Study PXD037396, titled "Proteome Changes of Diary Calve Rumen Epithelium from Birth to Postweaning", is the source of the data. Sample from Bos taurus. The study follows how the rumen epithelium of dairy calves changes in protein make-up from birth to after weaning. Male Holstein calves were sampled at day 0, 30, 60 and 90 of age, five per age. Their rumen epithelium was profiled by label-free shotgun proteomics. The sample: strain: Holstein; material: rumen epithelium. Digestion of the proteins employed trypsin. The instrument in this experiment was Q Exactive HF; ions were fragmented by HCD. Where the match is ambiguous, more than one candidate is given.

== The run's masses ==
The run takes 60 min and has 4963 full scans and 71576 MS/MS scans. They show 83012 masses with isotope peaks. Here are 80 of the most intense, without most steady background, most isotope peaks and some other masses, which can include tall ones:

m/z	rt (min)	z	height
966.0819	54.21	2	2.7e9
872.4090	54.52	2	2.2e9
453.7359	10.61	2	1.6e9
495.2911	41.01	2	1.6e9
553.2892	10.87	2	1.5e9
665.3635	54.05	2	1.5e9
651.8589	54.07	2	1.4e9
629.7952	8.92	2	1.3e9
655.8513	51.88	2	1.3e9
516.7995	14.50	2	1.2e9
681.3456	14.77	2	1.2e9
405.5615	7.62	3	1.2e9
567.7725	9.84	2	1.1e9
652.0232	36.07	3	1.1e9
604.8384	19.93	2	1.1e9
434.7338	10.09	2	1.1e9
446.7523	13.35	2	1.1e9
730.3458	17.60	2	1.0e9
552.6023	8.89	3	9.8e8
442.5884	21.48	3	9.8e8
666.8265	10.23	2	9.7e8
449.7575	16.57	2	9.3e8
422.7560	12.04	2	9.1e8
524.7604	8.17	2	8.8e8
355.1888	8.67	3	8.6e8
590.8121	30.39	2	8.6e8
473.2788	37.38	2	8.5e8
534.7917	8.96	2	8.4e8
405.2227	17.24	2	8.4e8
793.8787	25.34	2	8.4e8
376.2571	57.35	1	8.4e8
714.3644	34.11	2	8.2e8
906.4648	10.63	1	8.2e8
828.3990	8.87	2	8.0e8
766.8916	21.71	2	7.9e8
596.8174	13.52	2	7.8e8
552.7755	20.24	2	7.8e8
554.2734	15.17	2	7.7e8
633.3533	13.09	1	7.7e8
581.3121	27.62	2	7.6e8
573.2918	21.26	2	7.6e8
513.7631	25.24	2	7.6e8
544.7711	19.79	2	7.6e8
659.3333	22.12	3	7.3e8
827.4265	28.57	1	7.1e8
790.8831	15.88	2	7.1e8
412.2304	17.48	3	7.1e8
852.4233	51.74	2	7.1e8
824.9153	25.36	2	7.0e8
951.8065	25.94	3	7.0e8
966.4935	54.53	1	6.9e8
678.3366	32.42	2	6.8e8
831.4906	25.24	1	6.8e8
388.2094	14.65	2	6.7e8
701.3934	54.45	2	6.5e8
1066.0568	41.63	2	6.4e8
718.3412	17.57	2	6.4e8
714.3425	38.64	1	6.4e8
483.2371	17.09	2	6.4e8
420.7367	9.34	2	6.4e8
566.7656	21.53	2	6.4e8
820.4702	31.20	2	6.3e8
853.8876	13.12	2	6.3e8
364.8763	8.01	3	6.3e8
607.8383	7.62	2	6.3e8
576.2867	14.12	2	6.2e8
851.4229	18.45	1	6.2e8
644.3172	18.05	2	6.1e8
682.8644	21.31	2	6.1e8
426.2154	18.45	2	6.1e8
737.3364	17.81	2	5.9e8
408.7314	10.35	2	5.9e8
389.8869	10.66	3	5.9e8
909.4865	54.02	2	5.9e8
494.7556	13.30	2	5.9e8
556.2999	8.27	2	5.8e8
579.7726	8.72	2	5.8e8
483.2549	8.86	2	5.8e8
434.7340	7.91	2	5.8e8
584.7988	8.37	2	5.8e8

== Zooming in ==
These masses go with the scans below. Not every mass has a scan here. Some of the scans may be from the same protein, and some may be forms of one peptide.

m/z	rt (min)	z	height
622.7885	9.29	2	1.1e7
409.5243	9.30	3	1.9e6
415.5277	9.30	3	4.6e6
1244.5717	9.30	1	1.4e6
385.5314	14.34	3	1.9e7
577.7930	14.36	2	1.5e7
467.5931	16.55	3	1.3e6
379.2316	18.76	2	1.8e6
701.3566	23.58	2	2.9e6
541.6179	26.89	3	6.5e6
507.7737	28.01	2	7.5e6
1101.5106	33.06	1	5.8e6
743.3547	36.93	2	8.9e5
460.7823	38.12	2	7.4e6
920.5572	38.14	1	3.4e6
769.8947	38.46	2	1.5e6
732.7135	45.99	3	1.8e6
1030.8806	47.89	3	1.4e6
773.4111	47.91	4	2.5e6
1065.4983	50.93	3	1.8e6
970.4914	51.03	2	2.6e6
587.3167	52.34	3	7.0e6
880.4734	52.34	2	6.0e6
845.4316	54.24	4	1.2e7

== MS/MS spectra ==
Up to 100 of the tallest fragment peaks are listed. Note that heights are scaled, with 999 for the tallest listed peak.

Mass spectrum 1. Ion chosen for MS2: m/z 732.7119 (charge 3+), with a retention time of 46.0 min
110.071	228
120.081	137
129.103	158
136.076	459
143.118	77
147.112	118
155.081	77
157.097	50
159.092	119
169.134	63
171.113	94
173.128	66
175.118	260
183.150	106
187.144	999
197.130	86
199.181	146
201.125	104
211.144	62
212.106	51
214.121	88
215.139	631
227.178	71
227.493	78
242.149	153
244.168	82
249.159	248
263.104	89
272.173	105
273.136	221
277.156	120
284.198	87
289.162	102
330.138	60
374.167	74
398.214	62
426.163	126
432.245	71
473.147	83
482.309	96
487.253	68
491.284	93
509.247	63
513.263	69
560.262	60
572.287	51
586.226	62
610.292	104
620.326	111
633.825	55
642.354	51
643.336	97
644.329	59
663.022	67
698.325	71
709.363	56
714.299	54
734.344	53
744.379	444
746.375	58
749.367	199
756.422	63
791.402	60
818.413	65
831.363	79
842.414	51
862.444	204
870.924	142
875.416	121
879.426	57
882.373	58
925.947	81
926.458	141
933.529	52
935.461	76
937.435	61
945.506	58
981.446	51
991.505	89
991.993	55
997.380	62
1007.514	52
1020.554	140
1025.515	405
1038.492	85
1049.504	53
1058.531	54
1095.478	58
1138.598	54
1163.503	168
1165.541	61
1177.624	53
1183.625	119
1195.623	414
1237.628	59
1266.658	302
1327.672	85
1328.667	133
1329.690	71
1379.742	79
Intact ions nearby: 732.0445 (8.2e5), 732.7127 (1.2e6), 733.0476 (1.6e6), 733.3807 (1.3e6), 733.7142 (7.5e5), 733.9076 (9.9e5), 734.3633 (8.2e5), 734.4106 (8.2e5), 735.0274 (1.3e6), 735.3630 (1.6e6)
Identified fragments:
y1: 147.112
y4: 491.284
y5: 620.326
y6: 749.367
y7: 862.444
y8: 1025.515
y8^2: 513.263
y9: 1138.598
y10: 1195.623
y11: 1266.658
y11^2: 633.825
y12: 1379.742
y15^2: 842.414
y16^2: 870.924
y18^2: 991.505
b2: 215.139
b11: 1058.531
y1-H2O: 129.103
y8-H2O: 1007.514
y10-H2O: 1177.624
y17-H2O^2: 925.947
b2-H2O: 197.130
a2: 187.144
int. GI-CO: 143.118
int. GI: 171.113
int. LQ: 242.149
int. IY-CO: 249.159
int. IY: 277.156
int. QGSG: 330.138
imm. Y: 136.076
Sequence: TLLQGSGC[Carbamidomethyl]LAGIYLEESKEK
Probability correct: 99%
Competing matches: -
From: Plectin (PLEC, A0A3Q1NIP5)

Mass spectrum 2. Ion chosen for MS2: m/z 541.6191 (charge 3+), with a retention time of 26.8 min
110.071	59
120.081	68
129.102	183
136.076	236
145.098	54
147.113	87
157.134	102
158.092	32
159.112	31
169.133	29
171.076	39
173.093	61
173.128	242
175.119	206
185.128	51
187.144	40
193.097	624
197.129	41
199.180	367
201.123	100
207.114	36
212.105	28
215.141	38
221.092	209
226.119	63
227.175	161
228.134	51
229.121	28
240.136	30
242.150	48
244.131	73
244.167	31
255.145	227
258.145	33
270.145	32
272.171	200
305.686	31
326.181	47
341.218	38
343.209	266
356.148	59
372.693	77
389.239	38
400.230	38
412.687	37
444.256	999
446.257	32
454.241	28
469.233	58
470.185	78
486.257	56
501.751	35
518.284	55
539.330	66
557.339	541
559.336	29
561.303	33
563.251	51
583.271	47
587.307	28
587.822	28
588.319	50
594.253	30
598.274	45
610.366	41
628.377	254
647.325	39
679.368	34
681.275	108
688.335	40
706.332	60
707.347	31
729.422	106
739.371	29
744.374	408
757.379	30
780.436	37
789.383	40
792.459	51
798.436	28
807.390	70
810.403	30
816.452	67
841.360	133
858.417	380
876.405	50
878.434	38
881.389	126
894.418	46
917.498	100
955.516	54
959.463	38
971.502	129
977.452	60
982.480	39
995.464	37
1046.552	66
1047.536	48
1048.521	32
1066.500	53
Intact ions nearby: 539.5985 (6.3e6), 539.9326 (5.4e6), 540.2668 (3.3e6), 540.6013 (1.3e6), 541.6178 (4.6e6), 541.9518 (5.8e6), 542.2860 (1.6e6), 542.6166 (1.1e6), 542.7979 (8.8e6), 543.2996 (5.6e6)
Identified fragments:
y1: 175.119
y2: 272.171
y3: 343.209
y4: 444.256
y5: 557.339
y6: 628.377
y7: 729.422
y8: 816.452
y9: 917.498
y10: 1046.552
y11^2: 587.822
b2: 221.092
b6: 706.332
b7: 807.390
b8: 894.418
b9: 995.464
b10: 1066.500
y1-NH3: 158.092
y2-NH3: 255.145
y3-NH3: 326.181
y5-H2O: 539.330
y6-H2O: 610.366
y6-H2O^2: 305.686
y8-H2O: 798.436
b6-H2O: 688.335
b7-H2O: 789.383
b8-H2O: 876.405
b9-H2O: 977.452
a2: 193.097
int. TA-CO: 145.098
int. AL-CO: 157.134
int. TA: 173.093
int. AL: 185.128
int. LT-CO: 187.144
int. LT-H2O: 197.129
int. LT: 215.141
int. KE-H2O: 240.136
int. KE: 258.145
int. TAP: 270.145
int. LDKE: 486.257
imm. Y: 136.076
Sequence: GYLDKETSTALTAPR
Probability correct: 99%
Competing matches: -
From: Plectin (PLEC, A0A3Q1NIP5)

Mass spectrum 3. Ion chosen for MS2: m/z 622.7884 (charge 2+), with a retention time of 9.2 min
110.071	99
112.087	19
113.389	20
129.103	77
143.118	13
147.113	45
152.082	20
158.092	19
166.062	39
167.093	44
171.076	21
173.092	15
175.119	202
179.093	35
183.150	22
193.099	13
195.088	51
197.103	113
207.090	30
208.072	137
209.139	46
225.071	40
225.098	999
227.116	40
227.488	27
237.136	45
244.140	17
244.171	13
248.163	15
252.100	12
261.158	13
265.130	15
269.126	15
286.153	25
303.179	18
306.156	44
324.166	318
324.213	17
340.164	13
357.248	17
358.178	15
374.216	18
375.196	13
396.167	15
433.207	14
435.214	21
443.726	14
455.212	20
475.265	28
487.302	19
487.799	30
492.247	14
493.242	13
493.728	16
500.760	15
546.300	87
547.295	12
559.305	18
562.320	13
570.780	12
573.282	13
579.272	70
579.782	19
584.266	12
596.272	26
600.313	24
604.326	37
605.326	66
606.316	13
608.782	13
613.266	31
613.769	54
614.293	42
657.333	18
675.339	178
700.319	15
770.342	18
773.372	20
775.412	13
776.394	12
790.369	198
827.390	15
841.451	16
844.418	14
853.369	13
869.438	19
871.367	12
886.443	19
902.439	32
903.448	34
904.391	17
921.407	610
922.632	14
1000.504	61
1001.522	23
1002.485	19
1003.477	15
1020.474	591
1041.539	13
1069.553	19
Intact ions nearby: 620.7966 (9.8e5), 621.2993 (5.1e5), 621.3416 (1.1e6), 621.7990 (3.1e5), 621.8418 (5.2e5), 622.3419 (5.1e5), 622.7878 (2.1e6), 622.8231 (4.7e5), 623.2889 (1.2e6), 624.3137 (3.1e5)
Identified fragments:
y1: 175.119
y2: 303.179
y3: 374.216
y4: 475.265
y5: 546.300
y6: 675.339
y7: 790.369
y8: 921.407
y9: 1020.474
y10^2: 579.272
b2: 225.098
b3: 324.166
b4: 455.212
b8: 871.367
y1-NH3: 158.092
y2-NH3: 286.153
y6-H2O: 657.333
y8-NH3: 904.391
y9-H2O: 1002.485
b2-H2O: 207.090
b3-H2O: 306.156
a2: 197.103
int. AT: 173.092
int. HV-CO: 209.139
int. HV: 237.136
imm. H: 110.071
imm. R-NH3: 112.087
Sequence: SHVMDEATAQR
Probability correct: 99%
Competing matches: -
From: Plectin (PLEC, A0A3Q1NIP5)

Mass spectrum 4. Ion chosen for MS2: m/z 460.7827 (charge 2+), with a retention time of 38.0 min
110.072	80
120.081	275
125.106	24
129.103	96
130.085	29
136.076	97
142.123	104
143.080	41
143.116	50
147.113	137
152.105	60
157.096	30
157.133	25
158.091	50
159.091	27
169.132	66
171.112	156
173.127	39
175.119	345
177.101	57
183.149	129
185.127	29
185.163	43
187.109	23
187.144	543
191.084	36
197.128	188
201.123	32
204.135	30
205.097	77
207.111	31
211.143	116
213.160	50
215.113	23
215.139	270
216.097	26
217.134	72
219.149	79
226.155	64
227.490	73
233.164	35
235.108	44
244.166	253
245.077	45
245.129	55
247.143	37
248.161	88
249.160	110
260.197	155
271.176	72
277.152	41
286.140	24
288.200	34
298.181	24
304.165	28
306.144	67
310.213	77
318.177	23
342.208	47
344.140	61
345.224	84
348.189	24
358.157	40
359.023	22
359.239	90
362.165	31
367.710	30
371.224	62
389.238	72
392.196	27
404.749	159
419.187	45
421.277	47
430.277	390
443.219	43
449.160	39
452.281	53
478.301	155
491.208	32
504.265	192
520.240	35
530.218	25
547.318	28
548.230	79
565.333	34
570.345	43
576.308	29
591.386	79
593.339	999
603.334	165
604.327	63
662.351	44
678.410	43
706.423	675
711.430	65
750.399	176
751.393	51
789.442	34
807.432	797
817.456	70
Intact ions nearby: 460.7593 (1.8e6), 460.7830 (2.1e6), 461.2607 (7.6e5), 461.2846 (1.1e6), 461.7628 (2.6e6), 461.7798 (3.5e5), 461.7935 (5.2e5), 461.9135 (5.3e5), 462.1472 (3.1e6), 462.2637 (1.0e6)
Identified fragments:
y1: 175.119
y2: 288.200
y3: 359.239
y4: 430.277
y5: 593.339
y6: 706.423
b2: 215.139
y1-NH3: 158.091
y2-NH3: 271.176
y5-NH3: 576.308
b2-H2O: 197.128
b3-H2O: 310.213
a2: 187.144
int. YAA: 306.144
int. IYA: 348.189
imm. Y: 136.076
Sequence: LTIYAALR
Probability correct: 99%
Competing matches: -
From: Plectin (PLEC, A0A3Q1NIP5)
Likely co-fragmented peptide: IGFVDELK, 2+, precursor 460.76. Ions: y1 147.113, b2 171.112, y2 260.197, y3 389.238, y4 504.265, y5 603.334, y6 750.399

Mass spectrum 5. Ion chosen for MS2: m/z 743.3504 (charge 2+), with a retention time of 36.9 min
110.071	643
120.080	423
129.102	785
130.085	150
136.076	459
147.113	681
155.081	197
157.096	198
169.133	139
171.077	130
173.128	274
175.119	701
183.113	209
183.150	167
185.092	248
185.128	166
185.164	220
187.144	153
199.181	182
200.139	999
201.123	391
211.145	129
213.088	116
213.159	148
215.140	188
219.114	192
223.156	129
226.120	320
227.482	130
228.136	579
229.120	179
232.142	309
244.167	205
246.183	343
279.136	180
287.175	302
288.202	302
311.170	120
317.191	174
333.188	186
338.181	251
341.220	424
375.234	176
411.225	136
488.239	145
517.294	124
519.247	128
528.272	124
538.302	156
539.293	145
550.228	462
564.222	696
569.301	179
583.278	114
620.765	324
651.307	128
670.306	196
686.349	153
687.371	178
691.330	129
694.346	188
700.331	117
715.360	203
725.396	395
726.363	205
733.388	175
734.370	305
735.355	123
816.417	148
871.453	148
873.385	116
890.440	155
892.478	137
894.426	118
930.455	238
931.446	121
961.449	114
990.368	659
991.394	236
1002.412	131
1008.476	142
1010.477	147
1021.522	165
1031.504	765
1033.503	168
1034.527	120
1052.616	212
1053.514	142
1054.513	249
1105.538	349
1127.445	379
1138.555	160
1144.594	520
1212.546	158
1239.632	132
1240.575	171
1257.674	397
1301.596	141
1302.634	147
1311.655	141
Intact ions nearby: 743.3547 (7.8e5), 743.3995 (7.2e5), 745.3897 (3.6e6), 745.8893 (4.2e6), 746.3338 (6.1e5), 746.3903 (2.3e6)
Identified fragments: none
Sequence: none found

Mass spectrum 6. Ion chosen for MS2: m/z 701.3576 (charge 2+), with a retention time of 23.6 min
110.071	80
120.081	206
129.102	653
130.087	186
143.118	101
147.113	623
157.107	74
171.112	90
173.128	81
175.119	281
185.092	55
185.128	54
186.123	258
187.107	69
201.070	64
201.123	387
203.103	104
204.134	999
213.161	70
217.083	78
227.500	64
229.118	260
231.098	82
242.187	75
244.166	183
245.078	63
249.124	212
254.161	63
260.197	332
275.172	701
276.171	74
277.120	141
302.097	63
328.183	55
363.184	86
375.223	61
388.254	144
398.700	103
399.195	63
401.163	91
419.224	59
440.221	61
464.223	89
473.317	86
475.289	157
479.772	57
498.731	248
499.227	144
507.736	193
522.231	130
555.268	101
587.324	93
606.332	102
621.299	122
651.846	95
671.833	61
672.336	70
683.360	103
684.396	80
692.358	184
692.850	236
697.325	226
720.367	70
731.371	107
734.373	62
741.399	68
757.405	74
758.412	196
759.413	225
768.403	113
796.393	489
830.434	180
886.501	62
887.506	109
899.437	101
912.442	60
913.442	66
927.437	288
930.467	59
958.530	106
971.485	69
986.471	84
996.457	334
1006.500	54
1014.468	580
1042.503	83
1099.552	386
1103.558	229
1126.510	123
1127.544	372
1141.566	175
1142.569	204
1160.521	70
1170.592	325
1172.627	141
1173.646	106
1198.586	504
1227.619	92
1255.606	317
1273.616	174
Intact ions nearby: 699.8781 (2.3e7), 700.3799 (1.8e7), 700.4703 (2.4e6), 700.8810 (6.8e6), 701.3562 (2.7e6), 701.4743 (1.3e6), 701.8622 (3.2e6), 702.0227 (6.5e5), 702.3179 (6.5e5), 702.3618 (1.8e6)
Identified fragments:
y1: 147.113
y2: 204.134
y3: 275.172
y4: 388.254
y5: 475.289
y6: 606.332
b2: 254.161
b4: 440.221
b7: 697.325
b8: 796.393
b8^2: 398.700
b9: 927.437
b9^2: 464.223
b10: 1014.468
b10^2: 507.736
b11: 1127.544
b12: 1198.586
b13: 1255.606
y1-H2O: 129.102
y1-NH3: 130.087
y2-H2O: 186.123
y2-NH3: 187.107
y8-H2O: 758.412
y8-NH3: 759.413
b10-H2O: 996.457
b10-H2O^2: 498.731
b10-NH3^2: 499.227
b11-H2O^2: 555.268
a8: 768.403
a9: 899.437
a10: 986.471
a11: 1099.552
a12: 1170.592
a13: 1227.619
precursor-H2O^2: 692.358
precursor-NH3^2: 692.850
int. AV-CO: 143.118
int. AV: 171.112
int. SL-CO: 173.128
int. LA: 185.128
int. SL: 201.123
Sequence: RPGEEGAVMSLAGK
Probability correct: 99%
Competing matches: -
From: Mitochondrial import receptor subunit TOM40 homolog (TOMM40, Q1LZB5)

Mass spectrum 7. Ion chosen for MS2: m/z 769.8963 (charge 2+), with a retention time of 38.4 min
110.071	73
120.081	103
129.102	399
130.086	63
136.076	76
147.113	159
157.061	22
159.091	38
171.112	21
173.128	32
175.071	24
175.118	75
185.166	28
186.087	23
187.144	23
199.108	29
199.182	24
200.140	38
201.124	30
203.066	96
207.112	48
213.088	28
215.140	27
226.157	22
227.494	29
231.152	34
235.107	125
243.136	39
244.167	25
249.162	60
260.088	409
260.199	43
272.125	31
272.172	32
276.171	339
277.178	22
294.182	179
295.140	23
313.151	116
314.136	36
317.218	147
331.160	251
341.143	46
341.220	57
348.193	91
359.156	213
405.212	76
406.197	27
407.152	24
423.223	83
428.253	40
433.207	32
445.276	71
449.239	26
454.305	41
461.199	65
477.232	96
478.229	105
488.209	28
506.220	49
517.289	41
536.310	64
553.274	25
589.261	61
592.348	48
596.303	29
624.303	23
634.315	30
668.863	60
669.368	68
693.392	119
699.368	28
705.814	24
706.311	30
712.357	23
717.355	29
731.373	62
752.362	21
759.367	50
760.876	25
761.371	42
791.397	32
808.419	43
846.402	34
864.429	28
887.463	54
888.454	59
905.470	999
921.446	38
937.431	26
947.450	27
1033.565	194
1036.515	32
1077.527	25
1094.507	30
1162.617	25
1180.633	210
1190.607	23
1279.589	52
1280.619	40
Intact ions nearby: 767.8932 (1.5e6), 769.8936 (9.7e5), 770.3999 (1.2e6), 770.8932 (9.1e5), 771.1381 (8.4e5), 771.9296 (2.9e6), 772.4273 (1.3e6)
Identified fragments:
y1: 147.113
y2: 260.199
y3: 317.218
y4: 445.276
y5: 592.348
y6: 693.392
y7: 808.419
y8: 905.470
y9: 1033.565
y9^2: 517.289
y10: 1180.633
y12^2: 668.863
b2: 203.066
b3: 260.088
b4: 359.156
b5: 506.220
b6: 634.315
b7: 731.373
b8: 846.402
b9: 947.450
b10: 1094.507
b12: 1279.589
y1-H2O: 129.102
y1-NH3: 130.086
y4-NH3: 428.253
y7-NH3: 791.397
y8-H2O: 887.463
y8-NH3: 888.454
y10-H2O: 1162.617
b4-H2O: 341.143
b5-H2O: 488.209
a2: 175.071
a4: 331.160
a5: 478.229
precursor-NH3^2: 761.371
int. GL: 171.112
int. QG: 186.087
int. PD: 213.088
int. DGV: 272.125
int. FK: 276.171
int. PDT: 314.136
int. PDTF: 461.199
int. PDTFQ: 589.261
imm. F: 120.081
y12^2 M+1: 669.368
Sequence: SDGVFKPDTFQGLK
Probability correct: 99%
Competing matches: -
From: Prolargin (PRELP, Q9GKN8)

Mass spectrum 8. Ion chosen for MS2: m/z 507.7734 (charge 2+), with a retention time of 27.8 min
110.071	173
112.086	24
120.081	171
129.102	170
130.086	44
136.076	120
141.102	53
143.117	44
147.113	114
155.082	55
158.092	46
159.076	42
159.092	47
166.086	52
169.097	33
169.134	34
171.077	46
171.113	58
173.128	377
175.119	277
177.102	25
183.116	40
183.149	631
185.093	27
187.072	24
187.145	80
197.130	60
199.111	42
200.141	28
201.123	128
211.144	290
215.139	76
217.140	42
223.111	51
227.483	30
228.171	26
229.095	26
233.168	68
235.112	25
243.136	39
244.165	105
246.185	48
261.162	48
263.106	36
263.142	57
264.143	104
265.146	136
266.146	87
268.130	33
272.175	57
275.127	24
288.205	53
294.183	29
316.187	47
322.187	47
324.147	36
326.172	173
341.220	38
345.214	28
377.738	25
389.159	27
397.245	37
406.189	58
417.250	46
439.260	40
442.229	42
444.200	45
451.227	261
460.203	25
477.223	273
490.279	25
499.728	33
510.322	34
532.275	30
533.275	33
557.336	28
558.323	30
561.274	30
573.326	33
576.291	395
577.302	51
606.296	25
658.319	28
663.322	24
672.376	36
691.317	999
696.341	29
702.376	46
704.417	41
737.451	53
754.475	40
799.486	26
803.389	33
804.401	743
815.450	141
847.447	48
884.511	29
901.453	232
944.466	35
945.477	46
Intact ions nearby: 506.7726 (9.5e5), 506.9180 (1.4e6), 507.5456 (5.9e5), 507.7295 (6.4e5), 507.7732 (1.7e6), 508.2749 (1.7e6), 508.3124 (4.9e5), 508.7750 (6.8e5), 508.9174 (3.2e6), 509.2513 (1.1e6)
Identified fragments:
y1: 175.119
y3: 406.189
y4: 477.223
y5: 576.291
y6: 691.317
y7: 804.401
y8: 901.453
y8^2: 451.227
b2: 211.144
y1-NH3: 158.092
y3-NH3: 389.159
y8-H2O^2: 442.229
a2: 183.149
int. VA-CO: 143.117
int. VA: 171.113
int. PLD: 326.172
imm. R-NH3: 112.086
Sequence: LPLDVAC[Carbamidomethyl]AR
Probability correct: 99%
Competing matches: -
From: Plectin (PLEC, A0A3Q1NIP5)

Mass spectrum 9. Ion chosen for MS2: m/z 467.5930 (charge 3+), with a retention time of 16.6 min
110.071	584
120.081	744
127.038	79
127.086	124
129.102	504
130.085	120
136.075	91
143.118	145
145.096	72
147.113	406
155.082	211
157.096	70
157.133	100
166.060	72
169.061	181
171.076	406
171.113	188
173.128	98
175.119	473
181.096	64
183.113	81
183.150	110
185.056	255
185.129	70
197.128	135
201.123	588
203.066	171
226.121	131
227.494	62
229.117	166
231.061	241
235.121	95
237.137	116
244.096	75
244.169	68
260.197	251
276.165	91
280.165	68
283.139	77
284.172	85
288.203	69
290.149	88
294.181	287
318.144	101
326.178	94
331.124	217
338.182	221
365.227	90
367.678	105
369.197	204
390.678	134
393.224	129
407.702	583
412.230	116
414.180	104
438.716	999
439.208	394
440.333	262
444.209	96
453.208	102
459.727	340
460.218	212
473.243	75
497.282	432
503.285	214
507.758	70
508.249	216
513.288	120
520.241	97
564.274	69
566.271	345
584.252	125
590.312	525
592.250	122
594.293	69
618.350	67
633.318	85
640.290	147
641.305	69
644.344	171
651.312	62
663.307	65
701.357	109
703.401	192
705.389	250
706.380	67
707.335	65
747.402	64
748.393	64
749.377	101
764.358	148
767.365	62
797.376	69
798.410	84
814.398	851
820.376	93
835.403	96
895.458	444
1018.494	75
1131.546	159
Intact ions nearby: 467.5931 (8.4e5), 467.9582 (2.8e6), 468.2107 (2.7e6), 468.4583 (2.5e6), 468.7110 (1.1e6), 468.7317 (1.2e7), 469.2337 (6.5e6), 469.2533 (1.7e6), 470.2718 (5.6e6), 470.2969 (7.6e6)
Identified fragments:
y1: 147.113
y2: 284.172
y4: 412.230
y8: 798.410
y9: 895.458
y13^2: 644.344
b2: 171.113
y1-H2O: 129.102
y1-NH3: 130.085
y3-NH3: 338.182
y10-H2O^2: 507.758
y10-NH3^2: 508.249
a2: 143.118
imm. H: 110.071
Sequence: LGVVHPSLADGAHK
Probability correct: 99%
Competing matches: -
From: Complex I assembly factor ACAD9, mitochondrial (ACAD9, A0A3Q1MP25)

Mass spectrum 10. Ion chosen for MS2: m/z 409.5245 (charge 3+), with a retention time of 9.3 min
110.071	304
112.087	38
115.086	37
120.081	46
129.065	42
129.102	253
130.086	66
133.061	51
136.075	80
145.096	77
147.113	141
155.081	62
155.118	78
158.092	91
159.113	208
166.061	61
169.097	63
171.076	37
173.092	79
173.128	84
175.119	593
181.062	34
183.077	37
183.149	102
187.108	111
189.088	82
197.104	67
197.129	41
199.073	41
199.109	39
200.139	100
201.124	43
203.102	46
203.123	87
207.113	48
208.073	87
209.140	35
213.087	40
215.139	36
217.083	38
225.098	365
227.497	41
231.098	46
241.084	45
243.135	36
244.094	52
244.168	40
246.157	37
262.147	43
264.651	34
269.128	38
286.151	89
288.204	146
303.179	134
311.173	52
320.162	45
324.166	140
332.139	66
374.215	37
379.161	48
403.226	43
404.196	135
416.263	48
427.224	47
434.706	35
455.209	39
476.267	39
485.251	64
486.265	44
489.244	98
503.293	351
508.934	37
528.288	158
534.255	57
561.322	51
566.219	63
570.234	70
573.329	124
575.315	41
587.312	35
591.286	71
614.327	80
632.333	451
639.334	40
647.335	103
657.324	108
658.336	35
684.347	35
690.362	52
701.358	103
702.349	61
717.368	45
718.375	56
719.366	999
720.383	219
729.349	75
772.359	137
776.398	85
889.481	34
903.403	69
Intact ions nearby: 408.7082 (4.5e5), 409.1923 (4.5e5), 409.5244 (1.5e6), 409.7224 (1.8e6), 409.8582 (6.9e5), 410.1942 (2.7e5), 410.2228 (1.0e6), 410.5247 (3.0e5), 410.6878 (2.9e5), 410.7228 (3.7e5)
Compared with scan 3, the neutral mass is about 18.01 Da lighter. The peaks in common include that scan's b2, b3, b4, y1, y2 and y3. Shifted by that mass: scan 3's y5 to 528.288, y6 to 657.324, y7 to 772.359, y8 to 903.403.
Identified fragments:
y1: 175.119
y2: 303.179
y3: 374.215
y5: 528.288
y5^2: 264.651
y6: 657.324
y7: 772.359
y8: 903.403
b2: 225.098
b3: 324.166
b4: 455.209
b5: 570.234
y1-NH3: 158.092
y2-NH3: 286.151
y6-H2O^2: 320.162
a2: 197.104
imm. H: 110.071
imm. R-NH3: 112.087
Sequence: SHVMDEAT[Dehydrated]AQR
Probability correct: 85%
Competing matches: -
From: Plectin (PLEC, A0A3Q1NIP5)

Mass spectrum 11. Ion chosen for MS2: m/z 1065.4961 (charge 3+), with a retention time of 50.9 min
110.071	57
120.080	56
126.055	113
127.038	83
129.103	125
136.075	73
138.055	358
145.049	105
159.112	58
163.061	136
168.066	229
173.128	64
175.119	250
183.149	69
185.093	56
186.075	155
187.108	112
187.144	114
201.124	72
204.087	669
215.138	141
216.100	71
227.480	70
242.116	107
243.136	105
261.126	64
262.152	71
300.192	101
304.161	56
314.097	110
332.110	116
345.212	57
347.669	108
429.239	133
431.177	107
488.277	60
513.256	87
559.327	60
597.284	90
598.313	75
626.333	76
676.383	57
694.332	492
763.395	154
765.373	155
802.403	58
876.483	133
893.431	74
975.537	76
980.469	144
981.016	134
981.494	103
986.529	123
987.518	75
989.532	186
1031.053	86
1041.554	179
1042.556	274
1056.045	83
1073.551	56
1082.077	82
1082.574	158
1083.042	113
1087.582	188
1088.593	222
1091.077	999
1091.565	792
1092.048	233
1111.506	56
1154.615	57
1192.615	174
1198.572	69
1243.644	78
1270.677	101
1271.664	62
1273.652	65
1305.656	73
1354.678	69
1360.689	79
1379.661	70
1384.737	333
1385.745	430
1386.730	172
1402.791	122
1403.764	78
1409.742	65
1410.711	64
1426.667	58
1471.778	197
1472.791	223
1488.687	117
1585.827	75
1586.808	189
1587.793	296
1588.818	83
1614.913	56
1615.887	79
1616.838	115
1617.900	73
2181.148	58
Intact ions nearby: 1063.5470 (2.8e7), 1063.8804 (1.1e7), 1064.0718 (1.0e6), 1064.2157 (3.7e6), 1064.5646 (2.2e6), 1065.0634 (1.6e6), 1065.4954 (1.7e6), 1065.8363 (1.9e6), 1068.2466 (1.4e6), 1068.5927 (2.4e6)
Identified fragments:
y1: 175.119
y4: 513.256
y5: 626.333
y6: 763.395
y7: 876.483
y8: 975.537
y8^2: 488.277
y12: 1402.791
y12-NH3: 1385.745
HexNAc fragment oxonium: 138.055
HexNAc-2H2O oxonium: 168.066
HexNAc-H2O oxonium: 186.075
HexNAc oxonium: 204.087
Y0^2: 989.532
Y1^2: 1091.077
Y2^2: 1192.615
Y3^2: 1273.652
Y4^2: 1354.678
Y1: 2181.148
imm. H: 110.071
imm. F: 120.080
Sequence: NSFN[Glycan:HexNAc2Hex5]ISNLLVLHLSHNR
Probability correct: 90%
Competing matches: -
From: Prolargin (PRELP, Q9GKN8)

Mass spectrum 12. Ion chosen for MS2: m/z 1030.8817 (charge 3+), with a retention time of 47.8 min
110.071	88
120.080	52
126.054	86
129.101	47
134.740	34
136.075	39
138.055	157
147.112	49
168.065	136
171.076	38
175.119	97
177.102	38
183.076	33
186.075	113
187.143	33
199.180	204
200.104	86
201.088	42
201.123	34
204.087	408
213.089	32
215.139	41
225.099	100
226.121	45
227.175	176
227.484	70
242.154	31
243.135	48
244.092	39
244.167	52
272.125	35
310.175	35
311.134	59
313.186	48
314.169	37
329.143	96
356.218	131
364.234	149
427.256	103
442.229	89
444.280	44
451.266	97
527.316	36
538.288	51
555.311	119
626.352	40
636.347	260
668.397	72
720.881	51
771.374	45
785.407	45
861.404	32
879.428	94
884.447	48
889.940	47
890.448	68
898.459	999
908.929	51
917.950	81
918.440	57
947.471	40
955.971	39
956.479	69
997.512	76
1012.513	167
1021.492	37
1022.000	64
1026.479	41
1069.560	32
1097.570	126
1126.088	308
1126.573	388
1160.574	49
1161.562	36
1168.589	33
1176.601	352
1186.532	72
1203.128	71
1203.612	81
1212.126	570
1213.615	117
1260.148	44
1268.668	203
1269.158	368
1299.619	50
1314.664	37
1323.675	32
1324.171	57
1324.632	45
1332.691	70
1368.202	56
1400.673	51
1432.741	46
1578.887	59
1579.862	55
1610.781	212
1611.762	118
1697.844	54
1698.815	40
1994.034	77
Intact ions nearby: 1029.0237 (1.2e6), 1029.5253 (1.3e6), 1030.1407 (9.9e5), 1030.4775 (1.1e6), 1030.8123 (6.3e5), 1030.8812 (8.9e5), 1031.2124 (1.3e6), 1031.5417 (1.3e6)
Identified fragments:
y1: 175.119
y5: 636.347
y13^2: 785.407
y15^2: 898.459
y16^2: 955.971
y17^2: 1012.513
y19^2: 1097.570
y20^2: 1126.088
y21^2: 1176.601
y22^2: 1212.126
y23^2: 1268.668
y24^2: 1332.691
y25^2: 1368.202
y26^2: 1432.741
b2: 227.175
b3: 356.218
b4: 427.256
b5: 555.311
b6: 668.397
y15-NH3^2: 889.940
y22-NH3^2: 1203.612
y23-NH3^2: 1260.148
y24-H2O^2: 1323.675
y24-NH3^2: 1324.171
b5-NH3: 538.288
b24-NH3^2: 1269.158
a2: 199.180
a5: 527.316
int. EA-H2O: 183.076
int. AQ: 200.104
int. EA: 201.088
int. DP: 213.089
int. LE-CO: 215.139
int. SH: 225.099
int. LE: 243.135
int. EAQ-H2O: 311.134
int. AQI: 313.186
int. LEA: 314.169
int. EAQ: 329.143
int. LEAQ: 442.229
imm. H: 110.071
imm. Y: 136.075
y15-NH3^2 M+1: 890.448
y16^2 M+1: 956.479
Sequence: LLEAQIATGGIIDPEESHRLPVDVAYQR
Probability correct: 99%
Competing matches: -
From: Plectin (PLEC, A0A3Q1NIP5)

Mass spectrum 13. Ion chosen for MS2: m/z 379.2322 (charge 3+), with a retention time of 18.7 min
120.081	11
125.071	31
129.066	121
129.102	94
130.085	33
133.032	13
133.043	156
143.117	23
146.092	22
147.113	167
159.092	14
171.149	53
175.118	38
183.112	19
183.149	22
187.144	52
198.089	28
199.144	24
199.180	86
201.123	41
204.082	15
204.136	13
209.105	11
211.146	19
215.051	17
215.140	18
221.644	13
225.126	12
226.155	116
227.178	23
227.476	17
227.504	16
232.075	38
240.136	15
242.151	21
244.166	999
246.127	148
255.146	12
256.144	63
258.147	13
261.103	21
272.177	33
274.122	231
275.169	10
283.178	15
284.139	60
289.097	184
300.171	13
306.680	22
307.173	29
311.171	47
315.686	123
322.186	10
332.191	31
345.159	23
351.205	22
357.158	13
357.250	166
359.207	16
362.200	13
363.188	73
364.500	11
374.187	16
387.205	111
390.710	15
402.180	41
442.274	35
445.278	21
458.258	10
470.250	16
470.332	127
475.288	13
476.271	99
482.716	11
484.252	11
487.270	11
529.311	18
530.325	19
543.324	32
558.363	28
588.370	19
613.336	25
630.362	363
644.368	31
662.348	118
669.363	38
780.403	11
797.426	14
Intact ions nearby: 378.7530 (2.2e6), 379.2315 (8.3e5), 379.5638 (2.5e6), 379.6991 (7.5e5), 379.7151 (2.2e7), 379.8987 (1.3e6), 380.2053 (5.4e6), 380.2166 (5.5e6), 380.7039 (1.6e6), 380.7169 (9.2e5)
Identified fragments:
y1: 147.113
y5^2: 275.169
y8^2: 390.710
b2^2: 129.102
b5: 530.325
b7: 644.368
y1-NH3: 130.085
y4-NH3: 475.288
imm. F: 120.081
Sequence: KKVSSGGVFVK
Probability correct: 40%
Competing matches: -
From: Ankyrin repeat domain 42 (ANKRD42, A0AAA9SNI7), if the peptide is right

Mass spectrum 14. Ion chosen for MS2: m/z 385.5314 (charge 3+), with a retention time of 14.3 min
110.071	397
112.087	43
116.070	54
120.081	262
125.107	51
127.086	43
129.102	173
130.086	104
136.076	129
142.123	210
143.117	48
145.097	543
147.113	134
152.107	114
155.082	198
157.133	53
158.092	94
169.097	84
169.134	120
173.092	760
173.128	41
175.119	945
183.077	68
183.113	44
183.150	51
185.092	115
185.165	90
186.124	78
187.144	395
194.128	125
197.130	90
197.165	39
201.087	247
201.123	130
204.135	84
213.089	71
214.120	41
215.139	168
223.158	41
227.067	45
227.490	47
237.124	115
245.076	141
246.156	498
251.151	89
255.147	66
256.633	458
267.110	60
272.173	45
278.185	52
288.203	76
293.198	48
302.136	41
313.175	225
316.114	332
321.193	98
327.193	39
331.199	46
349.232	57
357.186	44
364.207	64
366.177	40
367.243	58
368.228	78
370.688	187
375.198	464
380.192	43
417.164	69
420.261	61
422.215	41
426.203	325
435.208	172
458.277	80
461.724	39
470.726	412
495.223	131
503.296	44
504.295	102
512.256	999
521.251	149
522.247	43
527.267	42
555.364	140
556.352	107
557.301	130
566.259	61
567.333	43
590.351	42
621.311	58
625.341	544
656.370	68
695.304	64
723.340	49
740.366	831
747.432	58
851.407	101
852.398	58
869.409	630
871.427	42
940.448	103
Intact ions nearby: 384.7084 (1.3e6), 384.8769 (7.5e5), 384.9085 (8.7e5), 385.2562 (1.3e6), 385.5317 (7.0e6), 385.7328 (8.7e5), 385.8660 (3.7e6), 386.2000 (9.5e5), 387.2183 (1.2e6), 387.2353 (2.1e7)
Identified fragments:
y1: 175.119
y2: 246.156
y3: 375.198
y4: 512.256
y4^2: 256.633
y5: 625.341
y5^2: 313.175
y6: 740.366
y6^2: 370.688
y7: 869.409
y7^2: 435.208
y8: 940.448
y8^2: 470.726
y9^2: 521.251
b2: 215.139
y1-NH3: 158.092
y3-H2O: 357.186
y6-NH3: 723.340
y7-H2O: 851.407
y7-H2O^2: 426.203
y8-H2O^2: 461.724
b2-H2O: 197.130
a2: 187.144
int. TA-CO: 145.097
int. TA-H2O: 155.082
int. TA: 173.092
int. AE-H2O: 183.077
int. AE: 201.087
int. ED-H2O: 227.067
int. ED: 245.076
int. LH: 251.151
int. HE: 267.110
int. TAE: 302.136
int. AED: 316.114
int. DLH: 366.177
int. LHE: 380.192
int. TAED: 417.164
int. EDLH: 495.223
imm. H: 110.071
imm. R-NH3: 112.087
Sequence: LTAEDLHEAR
Probability correct: 99%
Competing matches: -
From: Plectin (PLEC, A0A3Q1NIP5)

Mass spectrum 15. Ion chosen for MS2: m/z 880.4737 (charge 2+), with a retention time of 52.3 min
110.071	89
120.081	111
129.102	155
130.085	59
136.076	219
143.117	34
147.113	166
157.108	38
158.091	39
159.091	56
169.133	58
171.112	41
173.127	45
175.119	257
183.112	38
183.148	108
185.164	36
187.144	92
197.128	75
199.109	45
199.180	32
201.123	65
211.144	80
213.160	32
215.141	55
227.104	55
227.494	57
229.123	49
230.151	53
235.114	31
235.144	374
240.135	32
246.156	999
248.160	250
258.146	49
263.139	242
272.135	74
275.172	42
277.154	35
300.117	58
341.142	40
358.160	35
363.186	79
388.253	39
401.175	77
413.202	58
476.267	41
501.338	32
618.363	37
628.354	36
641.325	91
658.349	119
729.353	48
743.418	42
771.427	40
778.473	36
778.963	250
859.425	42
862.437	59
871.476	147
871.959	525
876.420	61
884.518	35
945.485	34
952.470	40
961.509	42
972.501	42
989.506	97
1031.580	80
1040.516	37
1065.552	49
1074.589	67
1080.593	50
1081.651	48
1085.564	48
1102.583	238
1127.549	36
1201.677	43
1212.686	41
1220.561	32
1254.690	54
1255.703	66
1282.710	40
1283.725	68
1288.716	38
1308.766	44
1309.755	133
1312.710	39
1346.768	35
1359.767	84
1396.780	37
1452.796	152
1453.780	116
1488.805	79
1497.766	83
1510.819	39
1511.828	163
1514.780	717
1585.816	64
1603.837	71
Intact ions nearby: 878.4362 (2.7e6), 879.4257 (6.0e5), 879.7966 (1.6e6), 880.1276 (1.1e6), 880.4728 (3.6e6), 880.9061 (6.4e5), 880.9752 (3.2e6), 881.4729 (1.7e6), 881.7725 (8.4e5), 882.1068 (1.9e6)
Identified fragments:
y1: 175.119
y2: 246.156
y6: 658.349
y7: 771.427
y8: 884.518
y9: 1031.580
y11: 1201.677
y12: 1288.716
y13: 1359.767
y14: 1488.805
y15: 1603.837
b2: 272.135
b3: 401.175
b7: 729.353
b8: 876.420
b9: 989.506
b10: 1102.583
b12: 1312.710
b14: 1514.780
b15: 1585.816
y1-H2O: 157.108
y1-NH3: 158.091
y6-NH3: 641.325
b10-NH3: 1085.564
b14-NH3: 1497.766
a9: 961.509
a10: 1074.589
precursor-H2O^2: 871.476
precursor-NH3^2: 871.959
int. GL-CO: 143.117
int. GL: 171.112
int. LS-CO: 173.127
int. LS-H2O: 183.112
int. LP-CO: 183.148
int. LS: 201.123
int. LP: 211.144
int. SGL-H2O: 240.135
int. SGL: 258.146
int. PLSD: 413.202
imm. F: 120.081
Sequence: RDEASGLFLLPLSDAR
Probability correct: 99%
Competing matches: -
From: Plectin (PLEC, A0A3Q1NIP5)

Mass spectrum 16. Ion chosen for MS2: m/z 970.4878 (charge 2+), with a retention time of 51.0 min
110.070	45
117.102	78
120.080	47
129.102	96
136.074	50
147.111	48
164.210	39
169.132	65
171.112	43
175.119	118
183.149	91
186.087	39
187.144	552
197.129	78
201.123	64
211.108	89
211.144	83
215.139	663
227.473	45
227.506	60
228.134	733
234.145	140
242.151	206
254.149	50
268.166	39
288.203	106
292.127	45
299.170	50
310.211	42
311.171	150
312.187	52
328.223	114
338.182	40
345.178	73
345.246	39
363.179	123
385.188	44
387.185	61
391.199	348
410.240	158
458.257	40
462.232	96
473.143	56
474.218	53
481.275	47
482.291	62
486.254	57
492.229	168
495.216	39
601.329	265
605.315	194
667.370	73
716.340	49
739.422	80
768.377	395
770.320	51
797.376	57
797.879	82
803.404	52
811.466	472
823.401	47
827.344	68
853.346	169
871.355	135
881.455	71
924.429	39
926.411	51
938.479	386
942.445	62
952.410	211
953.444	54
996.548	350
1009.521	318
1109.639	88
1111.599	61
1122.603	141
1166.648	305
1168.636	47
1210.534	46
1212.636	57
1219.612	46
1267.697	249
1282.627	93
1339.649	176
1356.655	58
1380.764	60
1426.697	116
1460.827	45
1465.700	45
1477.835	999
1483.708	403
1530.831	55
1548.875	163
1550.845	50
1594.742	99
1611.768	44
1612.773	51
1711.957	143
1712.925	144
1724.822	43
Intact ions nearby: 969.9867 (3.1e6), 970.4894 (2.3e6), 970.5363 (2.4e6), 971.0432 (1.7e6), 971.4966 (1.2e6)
Identified fragments:
y1: 147.111
y2: 234.145
y4: 492.229
y5: 605.315
y6: 768.377
y7: 881.455
y8: 938.479
y9: 1009.521
y10: 1122.603
y11: 1282.627
y12: 1339.649
y13: 1426.697
y14: 1483.708
y15: 1612.773
b2: 215.139
b3: 328.223
y1-H2O: 129.102
y3-H2O: 345.178
y4-H2O: 474.218
y14-H2O: 1465.700
y15-H2O: 1594.742
y15-H2O^2: 797.879
b2-H2O: 197.129
b3-H2O: 310.211
a2: 187.144
int. LAG: 242.151
int. LQ[Deamidated]GS: 387.185
imm. Y: 136.074
Sequence: TLLQ[Deamidated]GSGC[Carbamidomethyl]LAGIYLEESK
Probability correct: 60%
Competing matches: TLLQGSGC[Carbamidomethyl]LAGIYLEESK as its M+1 isotope, 40%
The 1 Da shift has two readings: isotope or deamidation.
From: Plectin (PLEC, A0A3Q1NIP5)

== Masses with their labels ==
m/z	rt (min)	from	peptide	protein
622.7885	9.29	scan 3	SHVMDEATAQR	PLEC
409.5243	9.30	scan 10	SHVMDEAT[Dehydrated]AQR	PLEC
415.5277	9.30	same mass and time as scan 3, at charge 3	SHVMDEATAQR	PLEC
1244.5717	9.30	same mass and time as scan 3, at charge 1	SHVMDEATAQR	PLEC
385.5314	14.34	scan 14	LTAEDLHEAR	PLEC
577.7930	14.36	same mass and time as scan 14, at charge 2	LTAEDLHEAR	PLEC
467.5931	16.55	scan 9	LGVVHPSLADGAHK	ACAD9
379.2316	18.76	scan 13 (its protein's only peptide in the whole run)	KKVSSGGVFVK (only a guess)	ANKRD42, if the peptide is right (rests on one peptide)
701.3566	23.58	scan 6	RPGEEGAVMSLAGK	TOMM40
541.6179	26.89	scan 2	GYLDKETSTALTAPR	PLEC
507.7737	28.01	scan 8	LPLDVAC[Carbamidomethyl]AR	PLEC
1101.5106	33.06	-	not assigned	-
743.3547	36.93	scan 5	not assigned	-
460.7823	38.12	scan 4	LTIYAALR	PLEC
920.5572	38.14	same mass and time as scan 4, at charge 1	LTIYAALR	PLEC
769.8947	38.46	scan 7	SDGVFKPDTFQGLK	PRELP
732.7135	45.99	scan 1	TLLQGSGC[Carbamidomethyl]LAGIYLEESKEK	PLEC
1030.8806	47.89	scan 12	LLEAQIATGGIIDPEESHRLPVDVAYQR	PLEC
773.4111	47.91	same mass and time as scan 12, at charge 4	LLEAQIATGGIIDPEESHRLPVDVAYQR	PLEC
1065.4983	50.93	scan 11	NSFN[Glycan:HexNAc2Hex5]ISNLLVLHLSHNR	PRELP
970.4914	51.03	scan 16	TLLQ[Deamidated]GSGC[Carbamidomethyl]LAGIYLEESK (uncertain)	PLEC
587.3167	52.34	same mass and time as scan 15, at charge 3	RDEASGLFLLPLSDAR	PLEC
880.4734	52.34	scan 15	RDEASGLFLLPLSDAR	PLEC
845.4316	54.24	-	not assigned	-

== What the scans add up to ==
- Scans 1, 2, 3, 4, 8, 10, 12, 14, 15 and 16: 9 peptides of Plectin (PLEC, A0A3Q1NIP5). These scans cover residues 2721-2728, 3163-3186, 3360-3379, 3658-3667, 3877-3892, 3911-3921 and 4053-4080 of its 4558 residues.
- Scans 7 and 11: 2 peptides of Prolargin (PRELP, Q9GKN8). These scans cover residues 207-220 and 285-301 of its 381 residues.